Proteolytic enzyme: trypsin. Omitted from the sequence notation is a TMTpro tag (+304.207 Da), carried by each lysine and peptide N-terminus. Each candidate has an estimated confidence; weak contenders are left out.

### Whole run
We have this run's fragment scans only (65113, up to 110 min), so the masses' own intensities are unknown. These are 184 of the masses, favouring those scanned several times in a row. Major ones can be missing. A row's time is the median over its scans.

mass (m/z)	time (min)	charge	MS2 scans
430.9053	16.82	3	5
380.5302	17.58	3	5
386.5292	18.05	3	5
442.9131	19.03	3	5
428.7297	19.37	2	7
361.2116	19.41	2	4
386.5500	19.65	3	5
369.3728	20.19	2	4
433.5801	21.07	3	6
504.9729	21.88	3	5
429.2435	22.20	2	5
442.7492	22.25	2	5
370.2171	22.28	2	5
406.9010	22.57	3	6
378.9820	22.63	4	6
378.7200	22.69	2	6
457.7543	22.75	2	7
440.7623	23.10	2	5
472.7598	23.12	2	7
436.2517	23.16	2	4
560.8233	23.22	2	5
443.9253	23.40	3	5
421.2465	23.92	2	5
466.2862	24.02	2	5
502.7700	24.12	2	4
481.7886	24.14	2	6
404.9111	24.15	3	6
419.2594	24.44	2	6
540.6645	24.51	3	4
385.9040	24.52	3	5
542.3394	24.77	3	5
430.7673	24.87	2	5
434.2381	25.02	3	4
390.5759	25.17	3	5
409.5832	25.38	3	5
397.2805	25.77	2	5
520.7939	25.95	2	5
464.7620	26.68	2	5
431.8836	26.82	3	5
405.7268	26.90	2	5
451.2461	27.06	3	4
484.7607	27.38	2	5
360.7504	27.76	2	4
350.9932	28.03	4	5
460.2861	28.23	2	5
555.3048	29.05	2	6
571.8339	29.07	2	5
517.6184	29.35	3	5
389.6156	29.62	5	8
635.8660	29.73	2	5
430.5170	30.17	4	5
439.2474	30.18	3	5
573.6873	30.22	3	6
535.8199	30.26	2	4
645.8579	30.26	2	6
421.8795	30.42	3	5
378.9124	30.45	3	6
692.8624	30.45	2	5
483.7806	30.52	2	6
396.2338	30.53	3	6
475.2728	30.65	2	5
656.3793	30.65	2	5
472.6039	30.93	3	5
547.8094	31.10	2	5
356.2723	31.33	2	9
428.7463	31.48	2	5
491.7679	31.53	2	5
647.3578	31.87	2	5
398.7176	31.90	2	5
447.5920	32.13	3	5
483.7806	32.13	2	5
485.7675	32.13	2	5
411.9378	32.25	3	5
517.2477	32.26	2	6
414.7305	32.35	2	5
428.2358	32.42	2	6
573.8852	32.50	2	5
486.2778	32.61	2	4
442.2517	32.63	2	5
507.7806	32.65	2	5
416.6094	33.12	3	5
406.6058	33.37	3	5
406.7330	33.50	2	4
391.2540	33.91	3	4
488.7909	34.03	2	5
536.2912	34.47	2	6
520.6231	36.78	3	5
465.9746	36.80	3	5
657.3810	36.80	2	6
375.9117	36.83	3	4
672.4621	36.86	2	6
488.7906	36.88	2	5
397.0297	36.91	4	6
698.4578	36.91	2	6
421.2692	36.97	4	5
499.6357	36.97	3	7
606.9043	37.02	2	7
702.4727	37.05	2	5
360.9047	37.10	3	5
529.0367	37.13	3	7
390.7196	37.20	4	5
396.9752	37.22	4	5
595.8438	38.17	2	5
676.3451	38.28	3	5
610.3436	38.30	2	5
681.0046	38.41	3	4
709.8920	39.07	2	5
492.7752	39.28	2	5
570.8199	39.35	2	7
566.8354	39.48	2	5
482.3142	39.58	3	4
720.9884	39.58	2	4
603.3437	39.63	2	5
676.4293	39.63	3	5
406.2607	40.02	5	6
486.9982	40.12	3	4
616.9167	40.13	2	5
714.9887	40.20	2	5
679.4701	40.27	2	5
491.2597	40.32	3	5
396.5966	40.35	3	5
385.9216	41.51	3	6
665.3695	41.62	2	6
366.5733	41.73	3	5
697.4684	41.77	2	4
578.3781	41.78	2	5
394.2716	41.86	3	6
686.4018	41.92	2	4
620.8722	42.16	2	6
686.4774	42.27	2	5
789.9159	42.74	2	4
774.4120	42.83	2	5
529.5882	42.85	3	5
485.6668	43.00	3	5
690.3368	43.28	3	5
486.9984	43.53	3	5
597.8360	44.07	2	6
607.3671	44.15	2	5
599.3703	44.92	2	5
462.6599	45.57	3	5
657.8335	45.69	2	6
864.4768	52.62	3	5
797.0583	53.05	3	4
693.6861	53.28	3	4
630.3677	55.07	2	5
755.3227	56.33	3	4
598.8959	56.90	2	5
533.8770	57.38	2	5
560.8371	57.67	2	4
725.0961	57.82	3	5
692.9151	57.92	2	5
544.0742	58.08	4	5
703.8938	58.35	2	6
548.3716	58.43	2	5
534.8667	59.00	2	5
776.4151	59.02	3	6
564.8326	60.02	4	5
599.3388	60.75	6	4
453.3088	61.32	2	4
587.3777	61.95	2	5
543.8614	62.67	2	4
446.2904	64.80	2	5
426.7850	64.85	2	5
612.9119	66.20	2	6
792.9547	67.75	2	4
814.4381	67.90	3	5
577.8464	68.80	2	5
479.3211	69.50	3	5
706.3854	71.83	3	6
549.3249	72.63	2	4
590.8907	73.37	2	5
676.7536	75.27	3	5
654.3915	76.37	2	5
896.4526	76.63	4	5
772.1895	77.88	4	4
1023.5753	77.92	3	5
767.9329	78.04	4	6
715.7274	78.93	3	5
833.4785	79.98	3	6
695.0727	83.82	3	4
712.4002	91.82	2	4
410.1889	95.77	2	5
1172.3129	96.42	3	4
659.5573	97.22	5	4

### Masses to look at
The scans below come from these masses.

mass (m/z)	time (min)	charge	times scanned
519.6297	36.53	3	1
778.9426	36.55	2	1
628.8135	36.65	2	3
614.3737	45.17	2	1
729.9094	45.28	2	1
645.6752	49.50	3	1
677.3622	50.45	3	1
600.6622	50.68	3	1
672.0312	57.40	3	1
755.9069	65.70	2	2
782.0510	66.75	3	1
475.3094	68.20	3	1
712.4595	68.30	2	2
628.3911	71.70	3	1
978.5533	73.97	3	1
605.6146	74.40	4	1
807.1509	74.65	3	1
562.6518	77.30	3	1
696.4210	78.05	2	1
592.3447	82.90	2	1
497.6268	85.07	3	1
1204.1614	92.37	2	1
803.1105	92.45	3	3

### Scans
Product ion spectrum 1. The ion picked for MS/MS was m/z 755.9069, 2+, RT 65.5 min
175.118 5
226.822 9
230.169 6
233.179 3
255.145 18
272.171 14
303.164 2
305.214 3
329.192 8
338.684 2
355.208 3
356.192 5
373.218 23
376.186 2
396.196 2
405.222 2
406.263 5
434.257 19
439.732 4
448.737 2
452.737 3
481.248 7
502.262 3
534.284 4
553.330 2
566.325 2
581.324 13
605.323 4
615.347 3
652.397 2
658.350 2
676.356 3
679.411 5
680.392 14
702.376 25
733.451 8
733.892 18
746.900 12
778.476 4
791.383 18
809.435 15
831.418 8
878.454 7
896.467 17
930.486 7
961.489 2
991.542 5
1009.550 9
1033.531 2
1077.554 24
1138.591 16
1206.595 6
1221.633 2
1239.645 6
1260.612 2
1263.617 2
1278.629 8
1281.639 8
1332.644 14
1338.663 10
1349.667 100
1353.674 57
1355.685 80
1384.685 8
Proposed peptides:
  EFVESLETPR	confident, 99%
Peak annotations:
175.118  y(1)
255.145  y(2)-NH3
272.171  y(2)
305.214  intact tag
355.208  y(3)-H2O
356.192  y(3)-NH3
373.218  y(3)
376.186  FVE internal
406.263  a(1)
434.257  b(1)
502.262  y(4)
553.330  a(2)
581.324  b(2)
615.347  y(5)
652.397  a(3)
680.392  b(3)
702.376  y(6)
746.900  parent-H2O²⁺
809.435  b(4)
831.418  y(7)
878.454  b(5)-H2O
896.467  b(5)
930.486  y(8)
991.542  b(6)-H2O
1009.550  b(6)
1077.554  y(9)
1138.591  b(7)
1221.633  b(8)-H2O
1239.645  b(8)
Apparently also in the isolation window: NDAADLGAAGGM[+15.9949]GGMGGMGGMM[+15.9949]/3 at m/z 755.65, with b(2) 534.284, b(3) 605.323, b(4) 676.356, b(5) 791.383, b(7) 961.489

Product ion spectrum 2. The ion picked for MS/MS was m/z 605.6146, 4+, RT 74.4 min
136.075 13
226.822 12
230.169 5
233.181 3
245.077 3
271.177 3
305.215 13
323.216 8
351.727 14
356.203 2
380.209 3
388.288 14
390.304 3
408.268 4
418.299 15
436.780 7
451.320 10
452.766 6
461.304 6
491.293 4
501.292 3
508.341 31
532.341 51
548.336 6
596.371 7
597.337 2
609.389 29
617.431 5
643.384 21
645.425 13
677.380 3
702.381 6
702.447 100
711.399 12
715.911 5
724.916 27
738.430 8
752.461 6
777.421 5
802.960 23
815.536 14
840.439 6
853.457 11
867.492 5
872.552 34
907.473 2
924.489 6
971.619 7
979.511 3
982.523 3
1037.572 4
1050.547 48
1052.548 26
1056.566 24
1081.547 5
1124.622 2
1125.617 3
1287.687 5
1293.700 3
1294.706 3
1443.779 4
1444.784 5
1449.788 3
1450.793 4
Proposed peptides:
  INLGIGVYKDETGK	confident, 99%
Peak annotations:
136.075  immonium Y
245.077  DE internal
305.215  intact tag
390.304  a(1)
418.299  b(1)
451.320  y(1)
501.292  y(13)⁴⁺
508.341  y(2)
532.341  b(2)
548.336  KD internal
596.371  YK internal
609.389  y(3)
617.431  a(3)
643.384  y(6)²⁺
645.425  b(3)
677.380  KDE internal
702.447  b(4)
711.399  YKD internal
715.911  y(7)-H2O²⁺
724.916  y(7)²⁺
738.430  y(4)
752.461  GVYK internal
802.960  y(9)²⁺
815.536  b(5)
840.439  YKDE internal
853.457  y(5)
872.552  b(6)
971.619  b(7)

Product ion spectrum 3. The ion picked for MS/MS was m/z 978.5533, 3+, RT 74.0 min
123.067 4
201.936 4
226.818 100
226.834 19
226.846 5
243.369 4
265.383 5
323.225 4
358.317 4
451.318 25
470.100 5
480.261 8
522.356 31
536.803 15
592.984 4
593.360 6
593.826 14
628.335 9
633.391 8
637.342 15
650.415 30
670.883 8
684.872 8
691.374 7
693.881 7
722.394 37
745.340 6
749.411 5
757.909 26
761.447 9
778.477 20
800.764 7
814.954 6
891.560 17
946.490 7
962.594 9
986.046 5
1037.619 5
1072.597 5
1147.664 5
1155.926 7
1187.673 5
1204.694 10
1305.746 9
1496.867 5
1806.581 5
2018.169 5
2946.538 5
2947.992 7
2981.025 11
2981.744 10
Proposed peptides: none found

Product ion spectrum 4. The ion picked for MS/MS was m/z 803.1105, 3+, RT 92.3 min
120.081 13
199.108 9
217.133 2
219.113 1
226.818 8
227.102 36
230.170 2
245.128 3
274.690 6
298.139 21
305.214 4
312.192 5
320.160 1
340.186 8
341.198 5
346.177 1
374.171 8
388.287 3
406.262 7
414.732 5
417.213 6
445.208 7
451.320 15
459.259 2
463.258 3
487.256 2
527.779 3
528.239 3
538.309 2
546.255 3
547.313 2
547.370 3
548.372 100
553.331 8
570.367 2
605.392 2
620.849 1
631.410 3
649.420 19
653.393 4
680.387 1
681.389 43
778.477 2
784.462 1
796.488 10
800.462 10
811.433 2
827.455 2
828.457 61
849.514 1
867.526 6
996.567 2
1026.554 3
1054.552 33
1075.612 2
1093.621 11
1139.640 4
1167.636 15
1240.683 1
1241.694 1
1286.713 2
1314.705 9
Proposed peptides:
  TFQFPEIFPEAFTPK	confident, 99%
Peak annotations:
120.081  immonium F
199.108  TP internal
217.133  FP-CO internal
219.113  AF internal
227.102  PE internal
245.128  FP internal
274.690  y(2)²⁺
298.139  PEA internal
305.214  intact tag
320.160  AFT internal
340.186  PEI internal
346.177  FTP internal
374.171  FPE internal
406.262  b(1)
417.213  AFTP internal
445.208  FPEA internal
451.320  y(1)
487.256  FPEI internal
538.309  y(7)-H2O²⁺
546.255  PEAFT internal
547.313  y(7)²⁺
548.372  y(2)
553.331  b(2)
620.849  y(8)²⁺
631.410  y(3)-H2O
649.420  y(3)
653.393  a(3)
681.389  b(3)
778.477  y(4)-H2O
796.488  y(4)
800.462  a(4)
811.433  b(4)-NH3
828.457  b(4)
849.514  y(5)-H2O
867.526  y(5)
996.567  y(6)
1026.554  a(6)
1054.552  b(6)
1075.612  y(7)-H2O
1093.621  y(7)
1139.640  a(7)
1167.636  b(7)
1240.683  y(8)
1241.694  y(8) M+1
1286.713  a(8)
1314.705  b(8)

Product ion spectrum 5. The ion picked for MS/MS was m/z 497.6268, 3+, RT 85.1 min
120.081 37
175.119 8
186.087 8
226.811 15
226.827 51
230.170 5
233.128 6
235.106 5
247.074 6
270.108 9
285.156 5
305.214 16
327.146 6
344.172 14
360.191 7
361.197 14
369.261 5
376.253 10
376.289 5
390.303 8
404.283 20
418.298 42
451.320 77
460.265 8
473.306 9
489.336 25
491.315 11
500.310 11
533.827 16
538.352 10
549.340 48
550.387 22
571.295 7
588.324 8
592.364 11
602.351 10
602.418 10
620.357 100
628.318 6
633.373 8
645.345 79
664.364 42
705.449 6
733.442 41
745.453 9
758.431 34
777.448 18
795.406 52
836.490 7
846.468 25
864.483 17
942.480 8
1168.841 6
Proposed peptides:
  VSEIIGQVWR	confident, 99%
Peak annotations:
175.119  y(1)
285.156  GQV internal
305.214  intact tag
344.172  y(2)-NH3
361.197  y(2)
376.289  a(1)
404.283  b(1)
460.265  y(3)
473.306  b(2)-H2O
491.315  b(2)
571.295  y(4)-NH3
588.324  y(4)
592.364  a(3)
602.351  b(3)-H2O
620.357  b(3)
628.318  y(5)-NH3
645.345  y(5)
705.449  a(4)
733.442  b(4)
758.431  y(6)

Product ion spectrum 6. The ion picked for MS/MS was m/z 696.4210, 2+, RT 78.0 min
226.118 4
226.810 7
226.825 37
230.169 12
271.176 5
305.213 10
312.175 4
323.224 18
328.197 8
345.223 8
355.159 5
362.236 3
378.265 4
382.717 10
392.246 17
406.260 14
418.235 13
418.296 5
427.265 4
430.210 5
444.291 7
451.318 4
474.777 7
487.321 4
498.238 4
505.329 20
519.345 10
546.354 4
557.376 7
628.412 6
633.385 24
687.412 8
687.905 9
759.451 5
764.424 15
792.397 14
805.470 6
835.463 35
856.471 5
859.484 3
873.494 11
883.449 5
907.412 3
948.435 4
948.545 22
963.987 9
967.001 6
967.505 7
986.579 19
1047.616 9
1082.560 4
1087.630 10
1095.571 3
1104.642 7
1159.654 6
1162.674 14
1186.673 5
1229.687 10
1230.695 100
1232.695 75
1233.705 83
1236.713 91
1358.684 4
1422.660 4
Proposed peptides:
  TLNMALVGIR	confident, 99%
Peak annotations:
271.176  y(2)-NH3
305.213  intact tag
328.197  y(3)-NH3
345.223  y(3)
378.265  a(1)
406.260  b(1)
427.265  y(4)-NH3
430.210  LNMA internal
444.291  y(4)
519.345  b(2)
557.376  y(5)
628.412  y(6)
633.385  b(3)
687.412  parent-H2O²⁺
687.905  parent-NH3²⁺
759.451  y(7)
764.424  b(4)
835.463  b(5)
856.471  y(8)-NH3
873.494  y(8)
948.545  b(6)
986.579  y(9)
1047.616  b(7)
1104.642  b(8)

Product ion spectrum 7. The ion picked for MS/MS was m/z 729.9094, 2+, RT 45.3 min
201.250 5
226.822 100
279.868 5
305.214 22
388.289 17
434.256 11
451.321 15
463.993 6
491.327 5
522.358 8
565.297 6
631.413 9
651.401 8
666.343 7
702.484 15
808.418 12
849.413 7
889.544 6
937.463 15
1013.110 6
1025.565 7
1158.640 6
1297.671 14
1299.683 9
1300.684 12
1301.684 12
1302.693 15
Proposed peptides:
  EMTAAQ[+0.9840]AK	confident, 99%
Peak annotations:
305.214  intact tag
434.256  b(1)
451.321  y(1)
522.358  y(2)
565.297  b(2)
651.401  y(3)
666.343  b(3)
808.418  b(5)
937.463  b(6)
1025.565  y(7)

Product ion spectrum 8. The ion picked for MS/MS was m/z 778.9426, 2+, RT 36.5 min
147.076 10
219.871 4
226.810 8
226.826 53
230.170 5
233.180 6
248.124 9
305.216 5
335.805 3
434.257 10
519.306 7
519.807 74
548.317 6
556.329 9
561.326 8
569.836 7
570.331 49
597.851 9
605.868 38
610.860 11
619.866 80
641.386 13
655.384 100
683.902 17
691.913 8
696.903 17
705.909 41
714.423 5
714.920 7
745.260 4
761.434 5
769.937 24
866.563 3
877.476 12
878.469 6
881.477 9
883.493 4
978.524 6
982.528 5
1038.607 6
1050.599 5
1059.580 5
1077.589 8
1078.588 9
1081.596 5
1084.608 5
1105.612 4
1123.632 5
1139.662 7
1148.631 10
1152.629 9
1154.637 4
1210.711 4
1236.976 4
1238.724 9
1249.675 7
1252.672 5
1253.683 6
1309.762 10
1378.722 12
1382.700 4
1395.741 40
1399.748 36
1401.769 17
Proposed peptides:
  EKGDTVATQ	confident, 99%
Peak annotations:
147.076  y(1)
248.124  y(2)
305.216  intact tag
434.257  b(1)
519.807  b(4)²⁺
561.326  b(5)-H2O²⁺
570.331  b(5)²⁺
610.860  b(6)-H2O²⁺
619.866  b(6)²⁺
655.384  b(7)²⁺
696.903  b(8)-H2O²⁺
705.909  b(8)²⁺
769.937  parent-H2O²⁺
866.563  b(2)
1038.607  b(4)
1105.612  y(8)-H2O
1123.632  y(8)
1139.662  b(5)
1238.724  b(6)
1309.762  b(7)

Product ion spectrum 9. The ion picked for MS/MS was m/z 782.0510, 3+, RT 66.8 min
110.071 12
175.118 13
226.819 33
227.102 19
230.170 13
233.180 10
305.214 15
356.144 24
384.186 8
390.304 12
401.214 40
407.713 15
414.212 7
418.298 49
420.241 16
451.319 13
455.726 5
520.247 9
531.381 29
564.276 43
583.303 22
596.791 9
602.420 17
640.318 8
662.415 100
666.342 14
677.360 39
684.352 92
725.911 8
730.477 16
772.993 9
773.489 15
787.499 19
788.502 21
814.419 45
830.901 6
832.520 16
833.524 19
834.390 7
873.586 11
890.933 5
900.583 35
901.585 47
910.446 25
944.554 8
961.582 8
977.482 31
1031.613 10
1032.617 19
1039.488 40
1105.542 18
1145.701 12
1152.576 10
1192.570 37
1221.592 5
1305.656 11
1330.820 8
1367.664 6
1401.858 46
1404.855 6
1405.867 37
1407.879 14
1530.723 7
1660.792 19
Proposed peptides:
  DYTPEELSQYHLYPER	confident, 99%
Peak annotations:
110.071  immonium H
175.118  y(1)
227.102  PE internal
305.214  intact tag
356.144  PEE internal
384.186  y(3)-NH3
401.214  y(3)
407.713  y(6)²⁺
414.212  YHL internal
420.241  b(1)
564.276  y(4)
583.303  b(2)
596.791  y(9)²⁺
666.342  b(3)-H2O
677.360  y(5)
684.352  b(3)
814.419  y(6)
830.901  y(13)²⁺
834.390  b(11)²⁺
890.933  b(12)²⁺
910.446  b(5)
977.482  y(7)
1039.488  b(6)
1105.542  y(8)
1152.576  b(7)
1192.570  y(9)
1221.592  b(8)-H2O
1305.656  y(10)
1367.664  b(9)
1530.723  b(10)
1660.792  y(13)
Apparently also in the isolation window: LIAQGLPNK/2 at m/z 781.50, with y(1) 451.319, b(2) 531.381, b(3) 602.420, y(3) 662.415, b(4) 730.477, b(5) 787.499, y(5) 832.520, b(6) 900.583, y(7) 1031.613

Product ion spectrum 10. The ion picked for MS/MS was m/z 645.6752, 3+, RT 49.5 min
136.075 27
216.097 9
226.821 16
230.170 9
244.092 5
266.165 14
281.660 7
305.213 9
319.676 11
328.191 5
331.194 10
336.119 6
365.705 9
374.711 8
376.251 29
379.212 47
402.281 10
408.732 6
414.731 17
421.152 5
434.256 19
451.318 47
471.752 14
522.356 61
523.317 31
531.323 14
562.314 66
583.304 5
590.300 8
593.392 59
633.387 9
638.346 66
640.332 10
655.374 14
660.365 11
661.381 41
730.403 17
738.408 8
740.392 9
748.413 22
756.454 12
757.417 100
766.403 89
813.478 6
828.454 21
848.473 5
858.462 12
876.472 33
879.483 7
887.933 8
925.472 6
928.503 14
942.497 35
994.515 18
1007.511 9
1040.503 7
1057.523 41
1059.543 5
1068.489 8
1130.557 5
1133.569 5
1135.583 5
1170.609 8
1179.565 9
Proposed peptides:
  EQVSQMN[+0.9840]GYAAK	confident, 99%
Peak annotations:
136.075  immonium Y
305.213  intact tag
336.119  N[+0.9840]GY internal
434.256  b(1)
451.318  y(1)
522.356  y(2)
562.314  b(2)
593.392  y(3)
633.387  a(3)
661.381  b(3)
730.403  b(4)-H2O
748.413  b(4)
756.454  y(4)
813.478  y(5)
848.473  a(5)
858.462  b(5)-H2O
876.472  b(5)
928.503  y(6)
1007.511  b(6)
1059.543  y(7)
1179.565  b(8)

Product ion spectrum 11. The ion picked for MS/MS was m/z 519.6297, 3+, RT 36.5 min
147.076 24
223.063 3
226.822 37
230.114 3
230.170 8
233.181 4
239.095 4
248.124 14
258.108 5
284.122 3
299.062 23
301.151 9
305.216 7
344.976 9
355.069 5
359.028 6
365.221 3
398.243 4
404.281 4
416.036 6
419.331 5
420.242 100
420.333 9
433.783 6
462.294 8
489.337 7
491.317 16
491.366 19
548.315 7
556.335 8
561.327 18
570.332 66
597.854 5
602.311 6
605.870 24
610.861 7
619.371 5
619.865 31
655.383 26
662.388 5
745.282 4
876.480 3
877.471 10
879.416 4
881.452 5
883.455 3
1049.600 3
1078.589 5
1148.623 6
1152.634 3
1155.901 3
Same neutral mass as scan 8, in a different charge state and at about the same time. Recurring here: scan 8's b(5)²⁺, b(6)²⁺, b(7)²⁺, y(1) and y(2).
Proposed peptides:
  EKGDTVATQ	confident, 99%
Peak annotations:
147.076  y(1)
230.114  y(2)-H2O
248.124  y(2)
301.151  y(3)-H2O
305.216  intact tag
433.783  b(2)²⁺
462.294  b(3)²⁺
561.327  b(5)-H2O²⁺
570.332  b(5)²⁺
610.861  b(6)-H2O²⁺
619.865  b(6)²⁺
655.383  b(7)²⁺

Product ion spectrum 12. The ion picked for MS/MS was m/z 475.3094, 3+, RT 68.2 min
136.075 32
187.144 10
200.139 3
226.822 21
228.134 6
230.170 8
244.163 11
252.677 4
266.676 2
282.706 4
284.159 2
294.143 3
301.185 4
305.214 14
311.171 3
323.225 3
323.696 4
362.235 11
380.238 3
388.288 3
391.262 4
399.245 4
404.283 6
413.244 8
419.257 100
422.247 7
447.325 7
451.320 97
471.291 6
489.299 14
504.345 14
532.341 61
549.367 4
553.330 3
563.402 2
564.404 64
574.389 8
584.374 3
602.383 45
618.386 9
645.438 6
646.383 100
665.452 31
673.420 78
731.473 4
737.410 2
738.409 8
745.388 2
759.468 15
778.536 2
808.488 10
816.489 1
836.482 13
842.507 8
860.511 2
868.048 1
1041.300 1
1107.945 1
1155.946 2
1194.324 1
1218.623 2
Proposed peptides:
  NINLTLK	confident, 99%
Peak annotations:
200.139  IN-CO internal
228.134  IN internal
282.706  y(2)²⁺
305.214  intact tag
391.262  a(1)
419.257  b(1)
451.320  y(1)
504.345  a(2)
532.341  b(2)
564.404  y(2)
618.386  a(3)
646.383  b(3)
665.452  y(3)
731.473  a(4)
759.468  b(4)
778.536  y(4)
842.507  b(5)-H2O
860.511  b(5)

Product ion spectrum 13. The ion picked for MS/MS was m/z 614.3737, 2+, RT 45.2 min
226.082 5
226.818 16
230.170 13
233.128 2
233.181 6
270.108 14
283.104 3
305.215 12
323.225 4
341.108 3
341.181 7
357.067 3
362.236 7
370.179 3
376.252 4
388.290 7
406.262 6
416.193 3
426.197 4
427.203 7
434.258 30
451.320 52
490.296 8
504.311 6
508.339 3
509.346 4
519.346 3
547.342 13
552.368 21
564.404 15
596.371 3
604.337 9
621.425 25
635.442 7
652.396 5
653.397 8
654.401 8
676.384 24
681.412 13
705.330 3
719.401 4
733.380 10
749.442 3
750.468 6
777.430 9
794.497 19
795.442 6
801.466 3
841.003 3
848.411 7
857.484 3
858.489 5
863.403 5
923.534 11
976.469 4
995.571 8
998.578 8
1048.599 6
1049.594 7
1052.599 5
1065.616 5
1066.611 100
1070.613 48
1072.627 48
Proposed peptides: no confident match

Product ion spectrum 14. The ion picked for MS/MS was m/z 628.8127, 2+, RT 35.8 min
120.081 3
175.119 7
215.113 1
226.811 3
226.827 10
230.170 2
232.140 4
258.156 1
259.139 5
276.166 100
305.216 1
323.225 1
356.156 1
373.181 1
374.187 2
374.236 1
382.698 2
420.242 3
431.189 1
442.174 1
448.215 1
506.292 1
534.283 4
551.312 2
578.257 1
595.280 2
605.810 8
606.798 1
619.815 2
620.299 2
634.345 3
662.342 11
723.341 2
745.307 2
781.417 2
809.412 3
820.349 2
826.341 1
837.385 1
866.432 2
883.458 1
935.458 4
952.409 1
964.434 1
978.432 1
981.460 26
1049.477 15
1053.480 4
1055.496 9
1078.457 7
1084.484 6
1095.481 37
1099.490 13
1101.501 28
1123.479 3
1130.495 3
Proposed peptides: not identified

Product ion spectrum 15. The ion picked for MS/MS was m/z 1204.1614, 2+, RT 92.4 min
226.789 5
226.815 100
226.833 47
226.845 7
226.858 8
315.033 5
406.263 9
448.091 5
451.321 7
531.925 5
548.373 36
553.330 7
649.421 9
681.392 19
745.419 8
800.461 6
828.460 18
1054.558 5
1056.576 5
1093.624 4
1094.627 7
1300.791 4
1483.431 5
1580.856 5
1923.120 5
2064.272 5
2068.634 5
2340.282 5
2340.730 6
Same neutral mass as scan 4, at another charge and at about the same time. Shared peaks include that scan's b(2), b(3), b(4), b(6), y(1), y(2), y(3) and y(7).
Proposed peptides:
  TFQFPEIFPEAFTPK	confident, 99%
Peak annotations:
406.263  b(1)
451.321  y(1)
548.373  y(2)
553.330  b(2)
649.421  y(3)
681.392  b(3)
800.461  a(4)
828.460  b(4)
1054.558  b(6)
1093.624  y(7)

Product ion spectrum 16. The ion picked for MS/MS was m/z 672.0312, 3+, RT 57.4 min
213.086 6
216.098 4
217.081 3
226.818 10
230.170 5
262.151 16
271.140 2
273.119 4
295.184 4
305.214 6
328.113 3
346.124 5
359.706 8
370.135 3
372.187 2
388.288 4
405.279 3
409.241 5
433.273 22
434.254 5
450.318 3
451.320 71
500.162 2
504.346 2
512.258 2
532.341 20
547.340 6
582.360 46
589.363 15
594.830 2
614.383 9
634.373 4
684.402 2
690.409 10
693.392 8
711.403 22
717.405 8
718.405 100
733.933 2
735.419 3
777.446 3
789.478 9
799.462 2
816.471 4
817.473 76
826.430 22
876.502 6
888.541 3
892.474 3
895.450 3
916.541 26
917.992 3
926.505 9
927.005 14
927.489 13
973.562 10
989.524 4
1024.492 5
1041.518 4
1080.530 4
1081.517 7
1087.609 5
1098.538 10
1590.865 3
Proposed peptides:
  QVGEVVGNTDEMK	confident, 99%
Peak annotations:
216.098  NT internal
217.081  TD internal
271.140  VGN internal
273.119  GNT internal
305.214  intact tag
328.113  TDE-H2O internal
346.124  TDE internal
372.187  VGNT internal
405.279  a(1)
433.273  b(1)
451.320  y(1)
504.346  a(2)
512.258  y(6)-H2O²⁺
532.341  b(2)
582.360  y(2)
589.363  b(3)
690.409  a(4)
693.392  y(3)-H2O
711.403  y(3)
718.405  b(4)
789.478  a(5)
799.462  b(5)-H2O
817.473  b(5)
826.430  y(4)
888.541  a(6)
916.541  b(6)
973.562  b(7)
1024.492  y(6)-NH3
1041.518  y(6)
1080.530  y(7)-H2O
1081.517  y(7)-NH3
1087.609  b(8)
1098.538  y(7)

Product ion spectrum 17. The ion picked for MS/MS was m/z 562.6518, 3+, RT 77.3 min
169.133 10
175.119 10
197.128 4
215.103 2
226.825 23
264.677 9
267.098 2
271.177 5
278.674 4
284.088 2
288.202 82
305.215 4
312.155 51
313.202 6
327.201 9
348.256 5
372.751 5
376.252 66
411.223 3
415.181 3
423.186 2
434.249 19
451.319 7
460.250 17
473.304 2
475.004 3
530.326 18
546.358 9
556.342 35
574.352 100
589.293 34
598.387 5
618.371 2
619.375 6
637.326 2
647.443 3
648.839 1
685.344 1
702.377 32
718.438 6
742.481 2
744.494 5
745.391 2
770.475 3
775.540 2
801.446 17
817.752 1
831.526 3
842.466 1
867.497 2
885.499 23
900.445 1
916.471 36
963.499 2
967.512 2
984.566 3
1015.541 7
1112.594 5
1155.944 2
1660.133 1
Proposed peptides:
  APTPVDVIEGDIR	confident, 99%
Peak annotations:
169.133  PV-CO internal
175.119  y(1)
197.128  PV internal
215.103  VD internal
271.177  y(2)-NH3
288.202  y(2)
305.215  intact tag
312.155  PVD internal
348.256  a(1)
376.252  b(1)
411.223  PVDV internal
415.181  IEGD internal
460.250  y(4)
473.304  b(2)
546.358  a(3)
556.342  b(3)-H2O
574.352  b(3)
589.293  y(5)
685.344  y(6)-NH3
702.377  y(6)
742.481  a(5)
770.475  b(5)
801.446  y(7)
885.499  b(6)
916.471  y(8)
984.566  b(7)
1015.541  y(9)
1112.594  y(10)
Apparently also in the isolation window: SQVVLLPPVK/3 at m/z 563.37, with y(1) 451.319, b(3) 619.375, y(3) 647.443, b(4) 718.438, y(4) 744.494, b(5) 831.526

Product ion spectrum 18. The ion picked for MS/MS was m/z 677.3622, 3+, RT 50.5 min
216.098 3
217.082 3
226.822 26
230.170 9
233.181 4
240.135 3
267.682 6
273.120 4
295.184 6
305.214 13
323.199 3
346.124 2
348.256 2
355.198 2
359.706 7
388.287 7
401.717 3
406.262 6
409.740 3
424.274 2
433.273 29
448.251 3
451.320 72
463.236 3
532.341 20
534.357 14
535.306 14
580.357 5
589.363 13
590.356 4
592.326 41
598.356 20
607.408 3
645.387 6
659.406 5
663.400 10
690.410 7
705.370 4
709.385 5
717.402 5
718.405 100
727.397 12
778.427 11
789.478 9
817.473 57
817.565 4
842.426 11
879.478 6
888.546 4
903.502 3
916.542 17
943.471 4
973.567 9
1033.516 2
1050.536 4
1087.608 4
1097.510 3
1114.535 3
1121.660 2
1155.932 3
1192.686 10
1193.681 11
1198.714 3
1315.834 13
Relative to scan 16, this peptide measures about 15.99 Da heavier. Shared peaks include scan 16's b(2), b(3), b(4), b(5), b(6), b(7), b(8) and y(1). Shifted by that mass: scan 16's y(2) to 598.356, y(3) to 727.397, y(4) to 842.426, y(7) to 1114.535.
Proposed peptides:
  QVGEVVGNTDEM[+15.9949]K	confident, 99%
Peak annotations:
216.098  NT internal
217.082  TD internal
273.120  GNT internal
305.214  intact tag
346.124  TDE internal
355.198  y(3)-H2O²⁺
433.273  b(1)
451.320  y(1)
463.236  y(5)-H2O²⁺
532.341  b(2)
534.357  y(2)-CH4SO
589.363  b(3)
598.356  y(2)
663.400  y(3)-CH4SO
690.410  a(4)
709.385  y(3)-H2O
718.405  b(4)
727.397  y(3)
778.427  y(4)-CH4SO
789.478  a(5)
817.473  b(5)
842.426  y(4)
879.478  y(5)-CH4SO
888.546  a(6)
916.542  b(6)
943.471  y(5)
973.567  b(7)
1050.536  y(7)-CH4SO
1087.608  b(8)
1097.510  y(7)-NH3
1114.535  y(7)

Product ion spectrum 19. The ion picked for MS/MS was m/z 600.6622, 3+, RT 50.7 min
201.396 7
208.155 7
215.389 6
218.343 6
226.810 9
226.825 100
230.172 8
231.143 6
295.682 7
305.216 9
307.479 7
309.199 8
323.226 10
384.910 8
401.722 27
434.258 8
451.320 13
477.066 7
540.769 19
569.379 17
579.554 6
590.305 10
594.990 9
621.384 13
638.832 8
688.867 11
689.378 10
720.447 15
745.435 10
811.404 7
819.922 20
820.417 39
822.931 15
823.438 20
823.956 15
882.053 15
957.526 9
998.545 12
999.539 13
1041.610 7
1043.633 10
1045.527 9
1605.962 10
Proposed peptides:
  ERPDYDVPVHLR	confident, 99%
Peak annotations:
295.682  b(2)²⁺
305.216  intact tag
401.722  b(4)²⁺
434.258  b(1)
540.769  b(6)²⁺
590.305  b(7)²⁺
594.990  parent-NH3³⁺
621.384  y(5)
638.832  b(8)²⁺
720.447  y(6)
998.545  y(8)

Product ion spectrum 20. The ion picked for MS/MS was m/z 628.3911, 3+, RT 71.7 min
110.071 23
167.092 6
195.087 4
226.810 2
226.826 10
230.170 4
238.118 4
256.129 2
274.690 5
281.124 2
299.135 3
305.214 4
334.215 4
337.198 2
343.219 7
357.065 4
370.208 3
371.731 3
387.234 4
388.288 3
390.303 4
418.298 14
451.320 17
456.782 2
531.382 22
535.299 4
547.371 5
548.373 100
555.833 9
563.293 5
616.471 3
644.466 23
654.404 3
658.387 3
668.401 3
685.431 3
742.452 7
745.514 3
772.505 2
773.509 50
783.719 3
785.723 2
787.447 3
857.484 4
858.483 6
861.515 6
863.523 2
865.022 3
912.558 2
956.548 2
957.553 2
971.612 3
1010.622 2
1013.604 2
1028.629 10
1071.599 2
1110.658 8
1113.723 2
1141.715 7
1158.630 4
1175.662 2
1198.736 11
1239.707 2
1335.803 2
Proposed peptides:
  LLIEPTGLGHPK	confident, 99%
Peak annotations:
110.071  immonium H
167.092  GH-CO internal
195.087  GH internal
238.118  PTG-H2O internal
256.129  PTG internal
274.690  y(2)²⁺
305.214  intact tag
343.219  y(3)²⁺
371.731  y(4)²⁺
390.303  a(1)
418.298  b(1)
451.320  y(1)
456.782  y(6)²⁺
531.382  b(2)
548.373  y(2)
555.833  y(8)²⁺
563.293  PTGLGH internal
616.471  a(3)
644.466  b(3)
668.401  b(10)²⁺
685.431  y(3)
742.452  y(4)
745.514  a(4)
773.509  b(4)
912.558  y(6)
971.612  b(6)
1010.622  b(7)-H2O
1013.604  y(7)
1028.629  b(7)
1110.658  y(8)
1113.723  a(8)
1141.715  b(8)
1198.736  b(9)
1239.707  y(9)
1335.803  b(10)

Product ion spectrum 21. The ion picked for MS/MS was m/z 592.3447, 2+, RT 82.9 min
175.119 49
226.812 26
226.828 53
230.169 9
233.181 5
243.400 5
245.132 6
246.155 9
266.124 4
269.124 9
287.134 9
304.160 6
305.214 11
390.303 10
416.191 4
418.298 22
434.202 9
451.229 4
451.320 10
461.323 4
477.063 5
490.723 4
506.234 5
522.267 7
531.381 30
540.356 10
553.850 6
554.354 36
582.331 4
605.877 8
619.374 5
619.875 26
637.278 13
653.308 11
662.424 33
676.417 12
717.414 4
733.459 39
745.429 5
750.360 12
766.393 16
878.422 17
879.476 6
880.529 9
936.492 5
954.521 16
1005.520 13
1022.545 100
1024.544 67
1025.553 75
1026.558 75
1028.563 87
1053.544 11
Proposed peptides:
  LLMAFER	confident, 99%
Peak annotations:
175.119  y(1)
287.134  y(2)-NH3
304.160  y(2)
305.214  intact tag
390.303  a(1)
418.298  b(1)
434.202  y(3)-NH3
451.229  y(3)
522.267  y(4)
531.381  b(2)
653.308  y(5)
662.424  b(3)
733.459  b(4)
766.393  y(6)
880.529  b(5)

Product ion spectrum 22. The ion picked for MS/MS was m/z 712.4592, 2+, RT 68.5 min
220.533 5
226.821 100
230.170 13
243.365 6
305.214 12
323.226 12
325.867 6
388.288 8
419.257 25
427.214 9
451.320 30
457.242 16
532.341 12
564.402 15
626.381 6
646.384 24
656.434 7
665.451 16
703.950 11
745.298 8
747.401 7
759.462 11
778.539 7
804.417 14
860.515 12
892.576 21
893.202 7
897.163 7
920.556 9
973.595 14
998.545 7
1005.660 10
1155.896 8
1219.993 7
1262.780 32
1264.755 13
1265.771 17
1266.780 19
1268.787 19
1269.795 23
Same neutral mass as scan 12, in a different charge state and at about the same time. Shared peaks include that scan's b(2), b(3), b(4), b(5), y(1), y(2), y(3) and y(4).
Proposed peptides:
  NINLTLK	confident, 99%
Peak annotations:
305.214  intact tag
419.257  b(1)
451.320  y(1)
532.341  b(2)
564.402  y(2)
646.384  b(3)
665.451  y(3)
703.950  parent-NH3²⁺
759.462  b(4)
778.539  y(4)
860.515  b(5)
892.576  y(5)
973.595  b(6)
1005.660  y(6)

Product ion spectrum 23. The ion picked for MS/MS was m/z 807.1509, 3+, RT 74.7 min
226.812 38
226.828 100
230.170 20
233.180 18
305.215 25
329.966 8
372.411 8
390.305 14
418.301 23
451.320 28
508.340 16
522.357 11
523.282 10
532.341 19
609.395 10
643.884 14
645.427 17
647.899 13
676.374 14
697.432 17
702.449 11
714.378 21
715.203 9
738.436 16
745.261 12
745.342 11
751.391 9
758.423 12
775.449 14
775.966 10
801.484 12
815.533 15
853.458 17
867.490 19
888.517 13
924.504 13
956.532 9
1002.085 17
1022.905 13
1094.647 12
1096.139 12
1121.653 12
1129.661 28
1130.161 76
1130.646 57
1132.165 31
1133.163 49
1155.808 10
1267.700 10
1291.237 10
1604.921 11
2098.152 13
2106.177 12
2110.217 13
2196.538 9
Same neutral mass as scan 2, in a different charge state and at about the same time. Shared peaks include that scan's b(3), b(4), b(5), y(1), y(2), y(3), y(4) and y(5).
Proposed peptides:
  INLGIGVYKDETGK	confident, 99%
Peak annotations:
305.215  intact tag
390.305  a(1)
418.301  b(1)
451.320  y(1)
508.340  y(2)
532.341  b(2)
609.395  y(3)
645.427  b(3)
702.449  b(4)
738.436  y(4)
801.484  parent-NH3³⁺
815.533  b(5)
853.458  y(5)
1604.921  y(9)

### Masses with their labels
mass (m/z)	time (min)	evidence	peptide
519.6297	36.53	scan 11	EKGDTVATQ
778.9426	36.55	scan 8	EKGDTVATQ
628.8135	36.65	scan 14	unlabelled
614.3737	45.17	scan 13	unlabelled
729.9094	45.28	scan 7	EMTAAQ[+0.9840]AK
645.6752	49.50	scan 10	EQVSQMN[+0.9840]GYAAK
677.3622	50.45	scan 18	QVGEVVGNTDEM[+15.9949]K
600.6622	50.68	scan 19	ERPDYDVPVHLR
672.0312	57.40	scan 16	QVGEVVGNTDEMK
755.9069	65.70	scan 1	EFVESLETPR
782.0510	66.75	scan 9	DYTPEELSQYHLYPER
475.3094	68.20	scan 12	NINLTLK
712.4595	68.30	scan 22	NINLTLK
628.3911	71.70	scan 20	LLIEPTGLGHPK
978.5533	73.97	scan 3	unlabelled
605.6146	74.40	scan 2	INLGIGVYKDETGK
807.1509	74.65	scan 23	INLGIGVYKDETGK
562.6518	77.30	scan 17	APTPVDVIEGDIR
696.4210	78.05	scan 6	TLNMALVGIR
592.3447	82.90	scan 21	LLMAFER
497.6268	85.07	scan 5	VSEIIGQVWR
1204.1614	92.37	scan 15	TFQFPEIFPEAFTPK
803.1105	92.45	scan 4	TFQFPEIFPEAFTPK